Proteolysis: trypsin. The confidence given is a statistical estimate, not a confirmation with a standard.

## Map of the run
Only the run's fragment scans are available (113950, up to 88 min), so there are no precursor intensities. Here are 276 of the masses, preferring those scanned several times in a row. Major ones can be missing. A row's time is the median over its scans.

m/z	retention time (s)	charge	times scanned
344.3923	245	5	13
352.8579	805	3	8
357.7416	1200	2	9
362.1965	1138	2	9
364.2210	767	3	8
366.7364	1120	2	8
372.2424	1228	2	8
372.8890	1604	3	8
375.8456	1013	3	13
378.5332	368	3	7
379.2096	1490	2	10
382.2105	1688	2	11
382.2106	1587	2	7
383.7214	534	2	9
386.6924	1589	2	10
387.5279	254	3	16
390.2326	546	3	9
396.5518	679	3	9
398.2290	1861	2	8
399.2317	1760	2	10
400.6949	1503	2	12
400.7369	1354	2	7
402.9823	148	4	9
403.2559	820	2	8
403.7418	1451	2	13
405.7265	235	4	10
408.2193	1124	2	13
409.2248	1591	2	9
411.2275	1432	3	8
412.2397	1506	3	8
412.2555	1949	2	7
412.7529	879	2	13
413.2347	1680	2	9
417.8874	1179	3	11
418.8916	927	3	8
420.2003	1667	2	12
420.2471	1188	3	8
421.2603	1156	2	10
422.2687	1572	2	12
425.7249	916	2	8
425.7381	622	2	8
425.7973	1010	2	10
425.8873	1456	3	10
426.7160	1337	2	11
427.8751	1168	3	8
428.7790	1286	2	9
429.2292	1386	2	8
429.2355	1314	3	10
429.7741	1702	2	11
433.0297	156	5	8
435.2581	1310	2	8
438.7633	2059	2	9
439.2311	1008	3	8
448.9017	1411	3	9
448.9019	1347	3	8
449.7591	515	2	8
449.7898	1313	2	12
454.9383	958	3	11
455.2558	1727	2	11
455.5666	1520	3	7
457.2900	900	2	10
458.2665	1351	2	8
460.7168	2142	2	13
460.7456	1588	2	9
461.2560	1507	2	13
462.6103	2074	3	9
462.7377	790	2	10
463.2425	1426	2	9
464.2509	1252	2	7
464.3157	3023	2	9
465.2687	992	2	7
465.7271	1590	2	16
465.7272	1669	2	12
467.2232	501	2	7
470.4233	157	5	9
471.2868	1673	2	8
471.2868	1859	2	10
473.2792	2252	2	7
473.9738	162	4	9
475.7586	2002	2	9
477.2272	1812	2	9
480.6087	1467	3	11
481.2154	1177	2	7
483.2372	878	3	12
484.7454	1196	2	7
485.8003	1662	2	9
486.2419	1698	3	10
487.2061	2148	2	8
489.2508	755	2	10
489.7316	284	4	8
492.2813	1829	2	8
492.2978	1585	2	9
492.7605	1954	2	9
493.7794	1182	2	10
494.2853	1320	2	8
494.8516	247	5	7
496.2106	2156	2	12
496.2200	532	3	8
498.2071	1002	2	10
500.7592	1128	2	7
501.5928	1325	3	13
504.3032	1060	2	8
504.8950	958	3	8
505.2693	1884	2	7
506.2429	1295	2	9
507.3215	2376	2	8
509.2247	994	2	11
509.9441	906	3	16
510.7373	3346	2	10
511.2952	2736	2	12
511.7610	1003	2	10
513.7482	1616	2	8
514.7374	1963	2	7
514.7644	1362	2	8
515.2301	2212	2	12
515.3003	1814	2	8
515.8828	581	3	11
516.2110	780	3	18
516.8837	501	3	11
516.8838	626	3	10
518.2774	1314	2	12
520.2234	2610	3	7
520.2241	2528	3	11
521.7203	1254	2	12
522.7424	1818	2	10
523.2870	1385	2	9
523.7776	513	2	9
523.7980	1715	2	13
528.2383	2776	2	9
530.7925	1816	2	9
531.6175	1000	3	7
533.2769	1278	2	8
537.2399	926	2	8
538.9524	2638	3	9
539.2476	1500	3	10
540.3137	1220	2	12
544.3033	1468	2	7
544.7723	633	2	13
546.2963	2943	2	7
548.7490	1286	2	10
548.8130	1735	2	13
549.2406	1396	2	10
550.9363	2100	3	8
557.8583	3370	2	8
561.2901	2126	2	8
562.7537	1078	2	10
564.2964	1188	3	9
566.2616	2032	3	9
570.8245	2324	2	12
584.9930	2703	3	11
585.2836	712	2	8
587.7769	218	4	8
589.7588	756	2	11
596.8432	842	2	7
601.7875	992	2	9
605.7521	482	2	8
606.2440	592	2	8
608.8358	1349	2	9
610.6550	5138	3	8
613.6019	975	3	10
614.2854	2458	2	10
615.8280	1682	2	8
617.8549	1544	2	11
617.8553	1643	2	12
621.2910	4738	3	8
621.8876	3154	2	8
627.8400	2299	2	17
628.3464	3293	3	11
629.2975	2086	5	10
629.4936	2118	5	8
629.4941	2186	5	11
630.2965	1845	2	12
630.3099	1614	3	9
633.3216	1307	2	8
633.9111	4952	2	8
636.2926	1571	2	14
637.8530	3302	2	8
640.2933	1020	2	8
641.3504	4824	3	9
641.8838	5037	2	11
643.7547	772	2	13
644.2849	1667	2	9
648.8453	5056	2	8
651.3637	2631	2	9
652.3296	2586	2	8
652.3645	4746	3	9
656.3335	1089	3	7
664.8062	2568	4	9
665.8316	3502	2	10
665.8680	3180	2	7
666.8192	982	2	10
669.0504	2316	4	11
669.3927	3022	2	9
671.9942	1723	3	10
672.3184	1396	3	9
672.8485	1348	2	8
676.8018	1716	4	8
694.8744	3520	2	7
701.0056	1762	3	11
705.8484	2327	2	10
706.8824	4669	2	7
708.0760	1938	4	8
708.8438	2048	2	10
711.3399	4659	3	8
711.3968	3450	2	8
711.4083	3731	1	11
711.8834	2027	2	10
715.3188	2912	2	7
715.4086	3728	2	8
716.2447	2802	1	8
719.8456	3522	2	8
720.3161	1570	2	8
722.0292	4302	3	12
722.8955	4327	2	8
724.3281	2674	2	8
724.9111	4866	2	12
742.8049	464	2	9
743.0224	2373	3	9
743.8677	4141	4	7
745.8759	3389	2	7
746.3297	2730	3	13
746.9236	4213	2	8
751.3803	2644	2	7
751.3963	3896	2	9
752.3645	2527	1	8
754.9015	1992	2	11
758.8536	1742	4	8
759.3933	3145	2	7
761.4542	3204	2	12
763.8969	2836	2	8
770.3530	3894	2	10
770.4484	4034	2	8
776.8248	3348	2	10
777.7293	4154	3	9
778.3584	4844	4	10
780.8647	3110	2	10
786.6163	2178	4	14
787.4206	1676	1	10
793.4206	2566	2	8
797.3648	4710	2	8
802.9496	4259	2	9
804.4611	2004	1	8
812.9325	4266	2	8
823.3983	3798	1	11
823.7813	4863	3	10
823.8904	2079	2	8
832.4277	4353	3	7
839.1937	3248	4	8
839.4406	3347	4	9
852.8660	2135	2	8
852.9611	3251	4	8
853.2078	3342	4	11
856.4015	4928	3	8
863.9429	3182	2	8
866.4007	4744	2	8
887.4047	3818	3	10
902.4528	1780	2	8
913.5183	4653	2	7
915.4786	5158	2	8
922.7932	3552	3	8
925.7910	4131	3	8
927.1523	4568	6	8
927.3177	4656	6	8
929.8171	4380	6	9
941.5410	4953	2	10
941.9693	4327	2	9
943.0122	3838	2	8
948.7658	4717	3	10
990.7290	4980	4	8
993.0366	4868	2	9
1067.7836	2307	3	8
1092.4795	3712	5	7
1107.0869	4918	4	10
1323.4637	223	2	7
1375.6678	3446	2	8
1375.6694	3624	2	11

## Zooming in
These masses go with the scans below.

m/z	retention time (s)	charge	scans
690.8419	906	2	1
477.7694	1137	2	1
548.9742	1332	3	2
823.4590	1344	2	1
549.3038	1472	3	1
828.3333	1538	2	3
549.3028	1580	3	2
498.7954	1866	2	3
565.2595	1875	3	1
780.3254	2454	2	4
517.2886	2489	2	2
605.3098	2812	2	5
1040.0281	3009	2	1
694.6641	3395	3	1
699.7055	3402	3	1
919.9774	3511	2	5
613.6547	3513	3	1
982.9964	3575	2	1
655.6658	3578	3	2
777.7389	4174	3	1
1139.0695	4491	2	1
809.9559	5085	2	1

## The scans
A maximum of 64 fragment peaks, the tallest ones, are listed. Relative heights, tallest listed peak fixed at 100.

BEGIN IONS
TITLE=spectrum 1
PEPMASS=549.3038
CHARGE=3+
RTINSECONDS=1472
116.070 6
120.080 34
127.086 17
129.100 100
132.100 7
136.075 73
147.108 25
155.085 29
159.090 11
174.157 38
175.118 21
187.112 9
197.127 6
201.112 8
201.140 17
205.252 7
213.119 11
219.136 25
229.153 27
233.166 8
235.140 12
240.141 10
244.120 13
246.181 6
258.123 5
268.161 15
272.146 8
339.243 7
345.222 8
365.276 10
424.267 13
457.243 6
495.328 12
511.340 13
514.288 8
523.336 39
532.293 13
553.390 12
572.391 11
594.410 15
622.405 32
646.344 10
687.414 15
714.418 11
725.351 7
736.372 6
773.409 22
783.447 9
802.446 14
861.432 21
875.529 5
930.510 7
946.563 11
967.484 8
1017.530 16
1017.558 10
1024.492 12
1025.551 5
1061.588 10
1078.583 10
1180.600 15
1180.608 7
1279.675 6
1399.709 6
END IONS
Proposed sequence: RGPLVVYSQDN(+0.98)GLVK
Confidence in the match: 0.75
Interpreted peaks: y2 246.181, y6 646.344, y8 861.432, y9 1024.492, b4 424.267, b5 523.336, b6 622.405, y2-17 229.153, y5-17 514.288, a6 594.410, imm Y 136.075

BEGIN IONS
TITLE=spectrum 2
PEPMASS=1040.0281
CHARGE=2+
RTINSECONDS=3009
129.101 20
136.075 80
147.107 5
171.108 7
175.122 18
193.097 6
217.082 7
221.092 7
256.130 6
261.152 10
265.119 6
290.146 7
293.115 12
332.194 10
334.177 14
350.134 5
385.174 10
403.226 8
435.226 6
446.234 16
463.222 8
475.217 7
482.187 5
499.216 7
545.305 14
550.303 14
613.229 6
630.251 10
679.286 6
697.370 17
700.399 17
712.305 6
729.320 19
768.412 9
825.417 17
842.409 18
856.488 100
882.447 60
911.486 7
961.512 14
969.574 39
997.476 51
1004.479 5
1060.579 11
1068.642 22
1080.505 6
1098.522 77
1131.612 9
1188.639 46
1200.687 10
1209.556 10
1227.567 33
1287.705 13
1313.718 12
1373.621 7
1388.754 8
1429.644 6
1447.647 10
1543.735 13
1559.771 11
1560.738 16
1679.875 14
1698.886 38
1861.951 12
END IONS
Proposed sequence: YINEGNTVGAVNFPEVSLR
Confidence in the match: 0.90
Interpreted peaks: y6 700.399, y8 961.512, y9 1060.579, y10 1131.612, y11 1188.639, y12 1287.705, y13 1388.754, imm Y 136.075
Looks chimeric with: TDYPGTENMVIPTIVNAGGK (2+), giving b2 217.082, y4 332.194, y5 446.234, y6 545.305, y9 856.488, y10 969.574, y11 1068.642, y13 1313.718

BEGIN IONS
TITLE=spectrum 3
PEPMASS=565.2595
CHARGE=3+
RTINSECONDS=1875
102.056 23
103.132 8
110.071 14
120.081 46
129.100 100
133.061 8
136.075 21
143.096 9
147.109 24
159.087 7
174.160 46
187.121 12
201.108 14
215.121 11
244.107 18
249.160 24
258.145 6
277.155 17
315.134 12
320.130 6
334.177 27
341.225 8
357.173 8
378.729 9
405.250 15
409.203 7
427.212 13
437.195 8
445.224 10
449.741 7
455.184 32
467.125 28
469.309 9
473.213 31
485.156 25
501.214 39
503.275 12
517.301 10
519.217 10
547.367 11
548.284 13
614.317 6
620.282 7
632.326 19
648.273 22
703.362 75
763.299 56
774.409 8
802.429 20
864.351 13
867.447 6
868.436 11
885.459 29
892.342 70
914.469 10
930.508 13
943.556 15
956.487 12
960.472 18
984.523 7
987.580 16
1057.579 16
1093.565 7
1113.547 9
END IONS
Proposed sequence: DRDNFDEVAENLEK
Confidence in the match: 0.99
Interpreted peaks: y5 632.326, y6 703.362, y7 802.429, b5 648.273, b6 763.299, b7 892.342, y2-18 258.145, y5-18 614.317, a5 620.282, a7 864.351, internal-ENL 357.173, imm E 102.056, imm F 120.081

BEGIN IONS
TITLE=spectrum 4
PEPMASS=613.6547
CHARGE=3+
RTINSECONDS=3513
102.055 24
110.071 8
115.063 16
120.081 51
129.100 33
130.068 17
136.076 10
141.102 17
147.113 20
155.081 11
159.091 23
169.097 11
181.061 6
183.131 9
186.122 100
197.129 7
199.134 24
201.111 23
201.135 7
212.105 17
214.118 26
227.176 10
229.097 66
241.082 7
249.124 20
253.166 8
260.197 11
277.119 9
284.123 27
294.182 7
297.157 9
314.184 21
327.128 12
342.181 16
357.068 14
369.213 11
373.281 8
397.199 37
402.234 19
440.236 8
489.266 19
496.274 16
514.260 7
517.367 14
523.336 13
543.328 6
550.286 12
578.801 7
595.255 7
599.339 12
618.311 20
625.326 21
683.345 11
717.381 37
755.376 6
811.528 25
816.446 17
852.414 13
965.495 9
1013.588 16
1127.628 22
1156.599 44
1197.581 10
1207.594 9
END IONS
Proposed sequence: GGNIPMIPGWVVESPTGK
Confidence in the match: 0.99
Interpreted peaks: y1 147.113, y4 402.234, y5 489.266, y6 618.311, y7 717.381, y8 816.446, y11 1156.599, y11^2 578.801, b3 229.097, b4 342.181, b7 683.345, y2-18 186.122, a4 314.184, imm E 102.055, imm W 159.091

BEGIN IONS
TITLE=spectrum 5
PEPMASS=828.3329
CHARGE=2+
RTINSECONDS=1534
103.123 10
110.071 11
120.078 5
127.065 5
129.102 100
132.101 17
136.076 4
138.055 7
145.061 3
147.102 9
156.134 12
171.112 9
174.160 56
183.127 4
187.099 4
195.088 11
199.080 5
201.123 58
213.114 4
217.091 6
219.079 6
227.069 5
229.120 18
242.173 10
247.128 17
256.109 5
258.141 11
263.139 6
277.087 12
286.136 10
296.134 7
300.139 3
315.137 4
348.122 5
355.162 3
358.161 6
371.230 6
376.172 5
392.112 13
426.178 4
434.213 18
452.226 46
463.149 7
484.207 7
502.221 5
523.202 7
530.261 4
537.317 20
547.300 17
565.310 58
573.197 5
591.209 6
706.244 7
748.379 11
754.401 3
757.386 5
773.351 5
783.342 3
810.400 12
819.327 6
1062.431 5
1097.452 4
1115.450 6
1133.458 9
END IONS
Proposed sequence: DIGSESTEDQAM(+15.99)EDI
Confidence in the match: 0.99
Interpreted peaks: y1 132.101, y2 247.128, y3 376.172, y4 523.202, b2 229.120, b3 286.136, b5 502.221, b8 819.327, b10 1062.431, b11 1133.458, y3-18 358.161, b4-18 355.162, b5-18 484.207, b11-18 1115.450, a2 201.123, a3 258.141, internal-AM(+15.99)E 348.122, internal-M(+15.99)ED 392.112, internal-AM(+15.99)ED 463.149

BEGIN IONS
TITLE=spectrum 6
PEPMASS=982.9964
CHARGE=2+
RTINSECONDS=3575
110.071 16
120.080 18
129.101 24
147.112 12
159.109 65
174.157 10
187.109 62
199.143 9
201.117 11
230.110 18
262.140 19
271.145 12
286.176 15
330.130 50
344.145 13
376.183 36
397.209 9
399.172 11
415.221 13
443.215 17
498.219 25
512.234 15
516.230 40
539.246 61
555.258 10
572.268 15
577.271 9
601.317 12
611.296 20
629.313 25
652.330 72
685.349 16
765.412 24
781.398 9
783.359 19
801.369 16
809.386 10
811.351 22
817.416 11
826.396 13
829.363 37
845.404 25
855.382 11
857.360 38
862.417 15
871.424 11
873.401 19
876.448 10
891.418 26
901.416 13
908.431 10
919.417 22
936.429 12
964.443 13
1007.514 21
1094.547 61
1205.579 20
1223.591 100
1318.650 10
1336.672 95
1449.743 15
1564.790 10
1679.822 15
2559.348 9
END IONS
Proposed sequence: SVVDDIIESNQILYNDK
Confidence in the match: 0.99
Interpreted peaks: y1 147.112, y2 262.140, y3 376.183, y4 539.246, y5 652.330, y6 765.412, y8 1007.514, y9 1094.547, y10 1223.591, y11 1336.672, y13 1564.790, y14 1679.822, b2 187.109, b3 286.176, b5 516.230, b6 629.313, y1-18 129.101, y7-17 876.448, y10-18 1205.579, b5-18 498.219, a6 601.317, internal-VV 199.143, internal-VDD 330.130, internal-DDI 344.145, internal-VDDI 443.215

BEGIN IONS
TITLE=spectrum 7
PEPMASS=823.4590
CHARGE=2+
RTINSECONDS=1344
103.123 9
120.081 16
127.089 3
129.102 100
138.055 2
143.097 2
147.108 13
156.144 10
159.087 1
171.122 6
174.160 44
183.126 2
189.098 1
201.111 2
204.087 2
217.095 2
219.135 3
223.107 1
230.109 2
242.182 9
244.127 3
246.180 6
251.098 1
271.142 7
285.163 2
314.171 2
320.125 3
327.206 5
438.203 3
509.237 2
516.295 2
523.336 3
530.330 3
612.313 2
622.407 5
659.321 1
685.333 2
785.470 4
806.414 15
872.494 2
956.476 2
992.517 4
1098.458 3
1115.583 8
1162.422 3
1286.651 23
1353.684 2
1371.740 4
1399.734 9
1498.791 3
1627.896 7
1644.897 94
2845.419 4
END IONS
Proposed sequence: RGPLVVYSQDNGLVK isolated at M+1
Confidence in the match: 0.90
Interpreted peaks: y2 246.180, y5 530.330, b5 523.336, b6 622.407, b7 785.470, b8 872.494, b10 1115.583, b12 1286.651, b13 1399.734, b14 1498.791, y1-18 129.102, a13 1371.740, prec 1644.897

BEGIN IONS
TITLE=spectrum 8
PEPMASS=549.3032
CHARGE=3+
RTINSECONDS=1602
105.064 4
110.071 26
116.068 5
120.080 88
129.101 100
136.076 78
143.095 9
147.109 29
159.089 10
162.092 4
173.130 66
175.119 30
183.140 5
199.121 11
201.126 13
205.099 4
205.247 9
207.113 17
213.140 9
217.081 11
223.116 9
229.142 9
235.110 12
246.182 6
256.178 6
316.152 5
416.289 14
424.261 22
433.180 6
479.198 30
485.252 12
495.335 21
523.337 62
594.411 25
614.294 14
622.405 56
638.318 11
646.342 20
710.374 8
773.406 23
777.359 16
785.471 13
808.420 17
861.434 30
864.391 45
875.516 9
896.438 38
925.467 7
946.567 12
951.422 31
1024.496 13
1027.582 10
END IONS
Proposed sequence: RGPLVVYSQDN(+0.98)GLVK
Confidence in the match: 0.98
Interpreted peaks: y2 246.182, y4 416.289, y6 646.342, y8 861.434, y9 1024.496, b5 523.337, b6 622.405, b7 785.471, a6 594.411, imm Y 136.076

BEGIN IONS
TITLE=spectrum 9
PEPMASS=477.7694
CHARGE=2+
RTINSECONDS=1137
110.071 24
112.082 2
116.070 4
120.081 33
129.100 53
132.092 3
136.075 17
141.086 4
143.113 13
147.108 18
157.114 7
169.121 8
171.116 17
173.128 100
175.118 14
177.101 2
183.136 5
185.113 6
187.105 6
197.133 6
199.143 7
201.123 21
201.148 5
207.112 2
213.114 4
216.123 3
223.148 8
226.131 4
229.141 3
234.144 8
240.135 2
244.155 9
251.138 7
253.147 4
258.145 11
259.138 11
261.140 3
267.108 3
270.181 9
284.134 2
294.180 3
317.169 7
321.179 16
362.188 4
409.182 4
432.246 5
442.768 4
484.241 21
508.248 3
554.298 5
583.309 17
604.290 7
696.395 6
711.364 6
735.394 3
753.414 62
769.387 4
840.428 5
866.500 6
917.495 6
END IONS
Proposed sequence: SLGLVYSSK isolated at M+1
Confidence in the match: 0.99
Interpreted peaks: y2 234.144, y3 321.179, y4 484.241, y5 583.309, y6 696.395, y7 753.414, y8 866.500, b2 201.123, b3 258.145, b3-18 240.135, a2 173.128, internal-GLV 270.181, imm Y 136.075

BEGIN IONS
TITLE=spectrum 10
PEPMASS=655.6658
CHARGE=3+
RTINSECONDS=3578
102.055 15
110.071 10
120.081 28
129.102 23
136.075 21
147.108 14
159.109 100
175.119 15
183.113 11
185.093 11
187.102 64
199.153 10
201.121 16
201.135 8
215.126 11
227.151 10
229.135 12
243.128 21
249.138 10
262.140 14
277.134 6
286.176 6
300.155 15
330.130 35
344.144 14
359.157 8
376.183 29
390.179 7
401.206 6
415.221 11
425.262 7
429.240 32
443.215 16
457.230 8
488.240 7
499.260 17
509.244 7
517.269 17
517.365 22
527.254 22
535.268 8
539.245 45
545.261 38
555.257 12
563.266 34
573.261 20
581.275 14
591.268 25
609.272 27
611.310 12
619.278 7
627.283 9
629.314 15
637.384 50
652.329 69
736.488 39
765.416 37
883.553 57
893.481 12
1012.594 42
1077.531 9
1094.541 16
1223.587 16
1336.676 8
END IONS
The same neutral mass as scan 6, in a different charge state and at about the same time. The peaks in common include that scan's y2, y3, y4, y5, y6, y9, y10 and y11.
Proposed sequence: SVVDDIIESNQILYNDK
Confidence in the match: 0.99
Interpreted peaks: y2 262.140, y3 376.183, y4 539.245, y5 652.329, y6 765.416, y7 893.481, y9 1094.541, y10 1223.587, y11 1336.676, b3 286.176, b4 401.206, b6 629.314, y1-18 129.102, y3-17 359.157, y9-17 1077.531, b6-18 611.310, internal-VDD 330.130, internal-DDI 344.144, internal-VDDI 443.215, internal-DDII 457.230, imm E 102.055, imm Y 136.075

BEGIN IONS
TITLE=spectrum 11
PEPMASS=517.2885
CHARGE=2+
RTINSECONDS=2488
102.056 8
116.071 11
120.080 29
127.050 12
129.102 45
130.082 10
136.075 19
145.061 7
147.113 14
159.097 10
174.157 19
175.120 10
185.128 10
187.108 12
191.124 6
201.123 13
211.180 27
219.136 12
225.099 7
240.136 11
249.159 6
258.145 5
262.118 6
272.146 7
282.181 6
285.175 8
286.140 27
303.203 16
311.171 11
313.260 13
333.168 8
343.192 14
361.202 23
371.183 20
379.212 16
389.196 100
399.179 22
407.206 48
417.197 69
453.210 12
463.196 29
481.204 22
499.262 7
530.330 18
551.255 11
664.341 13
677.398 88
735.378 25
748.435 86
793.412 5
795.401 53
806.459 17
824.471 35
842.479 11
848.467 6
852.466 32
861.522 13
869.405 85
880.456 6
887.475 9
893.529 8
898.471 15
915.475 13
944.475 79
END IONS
Proposed sequence: GDLAFNLGVK
Confidence in the match: 0.99
Interpreted peaks: y1 147.113, y3 303.203, y5 530.330, y6 677.398, y7 748.435, y8 861.522, b3 286.140, y1-18 129.102, a2 145.061, a3 258.145, imm F 120.080

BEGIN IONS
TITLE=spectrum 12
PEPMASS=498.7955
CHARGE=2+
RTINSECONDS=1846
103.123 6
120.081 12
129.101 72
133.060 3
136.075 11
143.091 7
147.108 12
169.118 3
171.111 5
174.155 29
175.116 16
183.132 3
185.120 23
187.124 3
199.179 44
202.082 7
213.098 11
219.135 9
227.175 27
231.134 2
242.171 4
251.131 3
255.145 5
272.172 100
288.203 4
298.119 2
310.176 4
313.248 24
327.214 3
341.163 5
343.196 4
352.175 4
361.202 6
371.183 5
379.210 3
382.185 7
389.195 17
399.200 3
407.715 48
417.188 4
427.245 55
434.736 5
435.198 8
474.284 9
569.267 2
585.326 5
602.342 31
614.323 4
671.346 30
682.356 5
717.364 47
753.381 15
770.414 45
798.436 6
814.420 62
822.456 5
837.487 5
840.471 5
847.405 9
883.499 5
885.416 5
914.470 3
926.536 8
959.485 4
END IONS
Proposed sequence: LLVGNLDPR
Confidence in the match: 0.99
Interpreted peaks: y1 175.116, y2 272.172, y5 614.323, y6 671.346, y7 770.414, y8 883.499, b2 227.175, y2-17 255.145, y7-17 753.381, a2 199.179

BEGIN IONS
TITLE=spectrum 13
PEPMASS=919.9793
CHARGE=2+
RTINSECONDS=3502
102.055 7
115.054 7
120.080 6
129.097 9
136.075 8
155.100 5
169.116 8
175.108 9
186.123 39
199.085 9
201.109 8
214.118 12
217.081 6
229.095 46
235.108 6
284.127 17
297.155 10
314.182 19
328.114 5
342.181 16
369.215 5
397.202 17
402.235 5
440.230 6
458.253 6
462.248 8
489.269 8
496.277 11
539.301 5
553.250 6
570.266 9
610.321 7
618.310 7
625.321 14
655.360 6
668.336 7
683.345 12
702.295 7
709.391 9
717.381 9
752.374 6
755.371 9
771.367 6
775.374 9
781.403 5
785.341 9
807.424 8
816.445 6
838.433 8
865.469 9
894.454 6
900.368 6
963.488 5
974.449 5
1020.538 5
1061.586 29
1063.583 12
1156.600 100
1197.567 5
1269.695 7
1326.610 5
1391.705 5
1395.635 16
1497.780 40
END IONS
The same neutral mass as scan 4, in a different charge state and at about the same time. The peaks in common include scan 4's b4, b7, y4, y5, y6, y7, y8 and y11.
Proposed sequence: GGNIPMIPGWVVESPTGK
Confidence in the match: 0.99
Interpreted peaks: y4 402.235, y5 489.269, y6 618.310, y7 717.381, y8 816.445, y11 1156.600, y12 1269.695, y14 1497.780, b3 229.095, b4 342.181, b6 570.266, b7 683.345, y2-18 186.123, b6-17 553.250, a4 314.182, a7 655.360, internal-PGWV 440.230, internal-PGWVV 539.301, imm E 102.055

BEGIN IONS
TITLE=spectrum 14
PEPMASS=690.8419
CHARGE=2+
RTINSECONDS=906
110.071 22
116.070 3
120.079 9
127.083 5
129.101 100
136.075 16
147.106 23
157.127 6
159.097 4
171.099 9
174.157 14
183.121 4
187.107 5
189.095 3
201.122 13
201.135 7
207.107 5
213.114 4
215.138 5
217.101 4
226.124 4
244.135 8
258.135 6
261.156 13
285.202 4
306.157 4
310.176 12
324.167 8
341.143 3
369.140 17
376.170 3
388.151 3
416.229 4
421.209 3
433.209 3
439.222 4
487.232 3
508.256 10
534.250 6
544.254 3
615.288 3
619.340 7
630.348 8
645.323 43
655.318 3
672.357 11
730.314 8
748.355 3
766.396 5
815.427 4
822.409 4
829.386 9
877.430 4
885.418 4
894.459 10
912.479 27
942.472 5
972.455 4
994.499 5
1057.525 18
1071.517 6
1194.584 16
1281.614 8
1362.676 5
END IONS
Proposed sequence: VSHYQDVLEYK
Confidence in the match: 0.99
Interpreted peaks: y2 310.176, y3 439.222, y6 766.396, y7 894.459, y8 1057.525, y9 1194.584, y10 1281.614, b2 187.107, b3 324.167, b4 487.232, b5 615.288, b6 730.314, b7 829.386, b8 942.472, b9 1071.517, y1-18 129.101, y3-18 421.209, y7-17 877.430, b3-18 306.157, imm H 110.071, imm Y 136.075

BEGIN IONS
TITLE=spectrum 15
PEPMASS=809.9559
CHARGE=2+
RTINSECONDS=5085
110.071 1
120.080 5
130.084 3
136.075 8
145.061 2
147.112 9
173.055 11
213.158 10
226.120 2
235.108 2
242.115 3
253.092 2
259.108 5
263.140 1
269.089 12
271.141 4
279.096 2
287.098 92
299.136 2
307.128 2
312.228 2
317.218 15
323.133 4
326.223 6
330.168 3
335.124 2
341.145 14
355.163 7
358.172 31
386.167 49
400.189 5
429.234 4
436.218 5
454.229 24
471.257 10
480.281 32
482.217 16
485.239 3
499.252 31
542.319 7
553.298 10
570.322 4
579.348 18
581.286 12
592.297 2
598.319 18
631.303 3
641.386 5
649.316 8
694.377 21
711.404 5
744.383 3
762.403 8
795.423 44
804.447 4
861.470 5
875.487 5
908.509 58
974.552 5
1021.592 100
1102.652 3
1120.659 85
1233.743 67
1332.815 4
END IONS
Proposed sequence: DGNVLVILTDVYGIK
Confidence in the match: 0.99
Interpreted peaks: y1 147.112, y3 317.218, y4 480.281, y5 579.348, y6 694.377, y7 795.423, y8 908.509, y9 1021.592, y10 1120.659, y11 1233.743, y12 1332.815, b2 173.055, b3 287.098, b4 386.167, b5 499.252, b6 598.319, b7 711.404, y10-18 1102.652, b3-18 269.089, b6-17 581.286, a2 145.061, a4 358.172, a5 471.257, a6 570.322, internal-VL 213.158, internal-VY 263.140, internal-GNV 271.141, internal-VLV 312.228, internal-LTD 330.168, internal-LTDV 429.234, imm Y 136.075

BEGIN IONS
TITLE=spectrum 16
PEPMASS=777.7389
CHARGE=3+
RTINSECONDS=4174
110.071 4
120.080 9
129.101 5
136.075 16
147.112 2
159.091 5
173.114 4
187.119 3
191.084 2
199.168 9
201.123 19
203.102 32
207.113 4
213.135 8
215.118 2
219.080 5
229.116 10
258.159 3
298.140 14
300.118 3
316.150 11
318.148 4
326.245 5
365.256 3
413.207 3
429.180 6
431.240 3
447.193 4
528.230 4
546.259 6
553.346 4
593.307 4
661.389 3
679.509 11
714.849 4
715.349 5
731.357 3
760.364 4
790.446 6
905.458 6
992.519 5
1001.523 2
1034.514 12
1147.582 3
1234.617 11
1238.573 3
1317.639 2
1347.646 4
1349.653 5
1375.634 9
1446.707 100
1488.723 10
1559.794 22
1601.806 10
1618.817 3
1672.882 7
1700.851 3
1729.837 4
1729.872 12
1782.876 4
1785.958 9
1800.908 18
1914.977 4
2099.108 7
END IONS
Proposed sequence: DLSMVILLPDSIEDESTGLRK
Confidence in the match: 0.99
Interpreted peaks: y1 147.112, y6 661.389, y7 790.446, y8 905.458, y9 1034.514, y10 1147.582, y11 1234.617, y12 1349.653, y13 1446.707, y14 1559.794, y15 1672.882, y16 1785.958, b2 229.116, b3 316.150, b4 447.193, b5 546.259, y1-18 129.101, y13-18^2 714.849, y13-17^2 715.349, b3-18 298.140, b4-18 429.180, a2 201.123, internal-SM-28 191.084, internal-SM 219.080, internal-PDS 300.118, internal-SMV 318.148, internal-VIL 326.245

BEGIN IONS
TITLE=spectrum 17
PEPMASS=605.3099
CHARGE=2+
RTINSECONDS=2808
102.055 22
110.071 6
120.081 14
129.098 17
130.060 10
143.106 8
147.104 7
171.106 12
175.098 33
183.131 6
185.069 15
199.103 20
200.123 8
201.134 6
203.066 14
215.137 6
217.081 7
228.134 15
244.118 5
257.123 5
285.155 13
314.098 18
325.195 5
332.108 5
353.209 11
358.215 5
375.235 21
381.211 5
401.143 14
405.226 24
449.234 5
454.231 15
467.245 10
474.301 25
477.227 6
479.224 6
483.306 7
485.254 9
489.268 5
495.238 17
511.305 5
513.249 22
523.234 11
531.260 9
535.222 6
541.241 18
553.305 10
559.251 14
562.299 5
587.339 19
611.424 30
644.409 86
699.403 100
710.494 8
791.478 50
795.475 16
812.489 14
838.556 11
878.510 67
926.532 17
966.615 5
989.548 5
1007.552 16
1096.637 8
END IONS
Proposed sequence: DSESFGLVSLR
Confidence in the match: 0.99
Interpreted peaks: y3 375.235, y4 474.301, y6 644.409, y7 791.478, y8 878.510, y9 1007.552, b2 203.066, b3 332.108, y9-18 989.548, b3-18 314.098, imm E 102.055, imm F 120.081

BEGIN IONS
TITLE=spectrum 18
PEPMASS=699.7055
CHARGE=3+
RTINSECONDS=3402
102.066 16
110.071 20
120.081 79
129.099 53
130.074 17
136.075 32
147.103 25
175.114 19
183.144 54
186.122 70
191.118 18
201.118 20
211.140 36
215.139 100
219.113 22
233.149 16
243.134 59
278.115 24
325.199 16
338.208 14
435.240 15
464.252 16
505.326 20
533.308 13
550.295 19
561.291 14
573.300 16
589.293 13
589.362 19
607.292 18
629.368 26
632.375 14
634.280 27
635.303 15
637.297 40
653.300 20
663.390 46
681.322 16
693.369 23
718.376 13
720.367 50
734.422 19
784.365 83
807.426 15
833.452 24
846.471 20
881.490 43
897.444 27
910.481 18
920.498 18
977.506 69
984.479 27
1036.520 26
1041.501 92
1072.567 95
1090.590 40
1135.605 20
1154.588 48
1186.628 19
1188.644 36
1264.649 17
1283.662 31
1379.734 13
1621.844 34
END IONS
Proposed sequence: NVFLPLFEVTQNPQSHPK isolated at M+2
Confidence in the match: 0.65
Interpreted peaks: y3^2 191.118, y6 693.369, y7 807.426, y9 1036.520, y10 1135.605, y11 1264.649, y14 1621.844, a2 186.122, imm H 110.071, imm F 120.081

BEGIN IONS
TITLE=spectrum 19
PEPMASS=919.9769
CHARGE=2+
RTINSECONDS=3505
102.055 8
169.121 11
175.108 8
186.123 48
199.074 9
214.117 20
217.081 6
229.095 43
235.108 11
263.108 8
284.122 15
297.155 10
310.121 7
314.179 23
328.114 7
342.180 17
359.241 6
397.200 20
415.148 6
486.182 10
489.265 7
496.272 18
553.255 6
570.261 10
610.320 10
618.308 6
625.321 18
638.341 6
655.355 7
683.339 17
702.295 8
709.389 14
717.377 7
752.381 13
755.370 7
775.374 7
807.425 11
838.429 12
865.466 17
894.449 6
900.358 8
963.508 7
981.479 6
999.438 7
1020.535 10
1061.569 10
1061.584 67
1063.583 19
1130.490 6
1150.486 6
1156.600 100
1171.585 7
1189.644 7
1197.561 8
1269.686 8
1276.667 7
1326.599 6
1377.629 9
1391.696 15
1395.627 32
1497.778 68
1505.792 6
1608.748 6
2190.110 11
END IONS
The same neutral mass as scan 4, in a different charge state and at about the same time. The peaks in common include scan 4's b3, b4, y5, y6, y7 and y11.
Proposed sequence: GGNIPMIPGWVVESPTGK
Confidence in the match: 0.90
Interpreted peaks: y5 489.265, y6 618.308, y7 717.377, y11 1156.600, y12 1269.686, y14 1497.778, b3 229.095, b4 342.180, b6 570.261, y2-18 186.123, b6-17 553.255, imm E 102.055

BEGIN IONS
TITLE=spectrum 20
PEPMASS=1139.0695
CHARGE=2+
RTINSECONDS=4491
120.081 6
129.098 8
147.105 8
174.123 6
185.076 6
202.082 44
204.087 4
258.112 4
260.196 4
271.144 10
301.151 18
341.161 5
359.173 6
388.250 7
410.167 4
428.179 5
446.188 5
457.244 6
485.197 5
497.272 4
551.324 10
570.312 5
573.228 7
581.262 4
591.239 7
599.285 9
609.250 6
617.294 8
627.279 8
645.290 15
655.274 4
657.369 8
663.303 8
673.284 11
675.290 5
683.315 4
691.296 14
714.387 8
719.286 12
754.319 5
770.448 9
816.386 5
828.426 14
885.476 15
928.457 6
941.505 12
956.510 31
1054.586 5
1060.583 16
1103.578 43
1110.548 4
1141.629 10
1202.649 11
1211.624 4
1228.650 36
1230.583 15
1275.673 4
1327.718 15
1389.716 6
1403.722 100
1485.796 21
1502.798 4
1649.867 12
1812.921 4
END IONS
Proposed sequence: SSTTSYYSAVSSLLNYYQLK isolated at M+2
Confidence in the match: 0.99
Interpreted peaks: y2 260.196, y3 388.250, y4 551.324, y5 714.387, y6 828.426, y7 941.505, y8 1054.586, y9 1141.629, y10 1228.650, y11 1327.718, y13 1485.796, y10-17 1211.624, b3-18 258.112, b5-18 446.188, b6-18 609.250

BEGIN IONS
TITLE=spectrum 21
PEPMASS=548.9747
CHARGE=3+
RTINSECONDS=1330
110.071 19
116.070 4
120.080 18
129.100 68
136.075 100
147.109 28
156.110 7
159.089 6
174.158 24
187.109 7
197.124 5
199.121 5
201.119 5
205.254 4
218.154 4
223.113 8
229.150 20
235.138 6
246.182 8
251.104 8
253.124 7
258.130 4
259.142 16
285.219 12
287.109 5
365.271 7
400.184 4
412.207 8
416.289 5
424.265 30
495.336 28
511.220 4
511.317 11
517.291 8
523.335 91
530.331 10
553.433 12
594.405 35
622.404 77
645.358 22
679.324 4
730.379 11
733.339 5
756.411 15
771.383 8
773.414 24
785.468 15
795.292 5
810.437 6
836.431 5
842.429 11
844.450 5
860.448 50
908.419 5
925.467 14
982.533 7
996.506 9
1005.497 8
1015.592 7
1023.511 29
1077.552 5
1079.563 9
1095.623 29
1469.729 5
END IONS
Compared with scan 8, this peptide measures about 0.99 Da lighter. Recurring here: that scan's b5, b6, b7, y2 and y4. Shifted by that mass: that scan's y6 to 645.358, y8 to 860.448, y9 to 1023.511.
Proposed sequence: RGPLVVYSQDNGLVK
Confidence in the match: 0.99
Interpreted peaks: y2 246.182, y4 416.289, y5 530.331, y6 645.358, y7 773.414, y8 860.448, y9 1023.511, b4 424.265, b5 523.335, b6 622.404, b7 785.468, y9-18 1005.497, a6 594.405, internal-YS 251.104, internal-DNGL 400.184, imm Y 136.075

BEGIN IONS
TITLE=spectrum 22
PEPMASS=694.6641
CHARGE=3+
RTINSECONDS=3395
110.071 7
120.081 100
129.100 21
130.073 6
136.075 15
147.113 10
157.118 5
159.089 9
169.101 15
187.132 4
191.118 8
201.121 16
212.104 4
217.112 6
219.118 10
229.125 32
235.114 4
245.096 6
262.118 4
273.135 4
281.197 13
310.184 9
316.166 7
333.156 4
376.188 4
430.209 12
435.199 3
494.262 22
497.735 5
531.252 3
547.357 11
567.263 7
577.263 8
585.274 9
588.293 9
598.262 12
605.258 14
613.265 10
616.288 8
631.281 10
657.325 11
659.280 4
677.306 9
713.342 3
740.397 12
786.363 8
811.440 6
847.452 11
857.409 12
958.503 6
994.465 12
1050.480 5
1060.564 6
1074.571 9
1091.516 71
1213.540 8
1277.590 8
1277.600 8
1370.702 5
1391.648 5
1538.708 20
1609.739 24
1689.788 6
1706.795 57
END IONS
Proposed sequence: LDFPAFNWPHAEYPSYK
Confidence in the match: 0.99
Interpreted peaks: y1 147.113, y4 494.262, y5 657.325, y6 786.363, y7 857.409, y8 994.465, y8^2 497.735, y9 1091.516, y10 1277.590, y11 1391.648, y12 1538.708, y13 1609.739, y14 1706.795, b3 376.188, b12^2 713.342, y14-17 1689.788, a2 201.121, internal-FN 262.118, internal-FPA 316.166, internal-AFN 333.156, internal-PAFN 430.209, internal-PHAE 435.199, internal-PHAEY 598.262, internal-PAFNW 616.288, imm H 110.071, imm F 120.081, imm Y 136.075, imm W 159.089

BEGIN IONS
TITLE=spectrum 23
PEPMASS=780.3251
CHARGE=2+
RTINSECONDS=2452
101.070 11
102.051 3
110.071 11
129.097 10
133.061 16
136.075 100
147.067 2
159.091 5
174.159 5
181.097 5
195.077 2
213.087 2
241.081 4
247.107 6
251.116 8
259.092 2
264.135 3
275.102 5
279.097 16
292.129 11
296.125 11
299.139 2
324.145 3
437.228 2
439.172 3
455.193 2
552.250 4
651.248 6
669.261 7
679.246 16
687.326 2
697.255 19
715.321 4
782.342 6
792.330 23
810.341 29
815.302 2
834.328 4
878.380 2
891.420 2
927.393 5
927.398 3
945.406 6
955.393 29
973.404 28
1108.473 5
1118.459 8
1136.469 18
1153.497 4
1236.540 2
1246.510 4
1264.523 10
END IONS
Proposed sequence: EEDWHLYYQYN
Confidence in the match: 0.99
Interpreted peaks: y1 133.061, y2 296.125, b2 259.092, b5 697.255, b6 810.341, b7 973.404, b8 1136.469, b9 1264.523, y2-17 279.097, b2-18 241.081, b5-18 679.246, b6-18 792.330, b7-18 955.393, b8-18 1118.459, b9-18 1246.510, a5 669.261, a6 782.342, a7 945.406, a8 1108.473, internal-YQ-28 264.135, internal-YQ 292.129, internal-WH 324.145, internal-WHL 437.228, internal-DWH 439.172, internal-YYQ 455.193, imm Q 101.070, imm H 110.071, imm Y 136.075, imm W 159.091

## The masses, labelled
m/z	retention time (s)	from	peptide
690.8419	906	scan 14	VSHYQDVLEYK
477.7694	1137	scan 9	SLGLVYSSK isolated at M+1
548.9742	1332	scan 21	RGPLVVYSQDNGLVK
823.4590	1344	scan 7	RGPLVVYSQDNGLVK isolated at M+1
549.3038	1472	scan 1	RGPLVVYSQDN(+0.98)GLVK (uncertain)
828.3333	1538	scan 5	DIGSESTEDQAM(+15.99)EDI
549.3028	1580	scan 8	RGPLVVYSQDN(+0.98)GLVK
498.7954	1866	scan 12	LLVGNLDPR
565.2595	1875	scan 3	DRDNFDEVAENLEK
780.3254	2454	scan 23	EEDWHLYYQYN
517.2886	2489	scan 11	GDLAFNLGVK
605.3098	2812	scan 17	DSESFGLVSLR
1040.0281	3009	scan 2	YINEGNTVGAVNFPEVSLR
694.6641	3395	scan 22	LDFPAFNWPHAEYPSYK
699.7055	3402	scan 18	NVFLPLFEVTQNPQSHPK isolated at M+2 (uncertain)
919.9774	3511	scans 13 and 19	GGNIPMIPGWVVESPTGK
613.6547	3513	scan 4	GGNIPMIPGWVVESPTGK
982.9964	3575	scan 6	SVVDDIIESNQILYNDK
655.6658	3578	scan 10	SVVDDIIESNQILYNDK
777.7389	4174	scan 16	DLSMVILLPDSIEDESTGLRK
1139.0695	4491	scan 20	SSTTSYYSAVSSLLNYYQLK isolated at M+2
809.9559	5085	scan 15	DGNVLVILTDVYGIK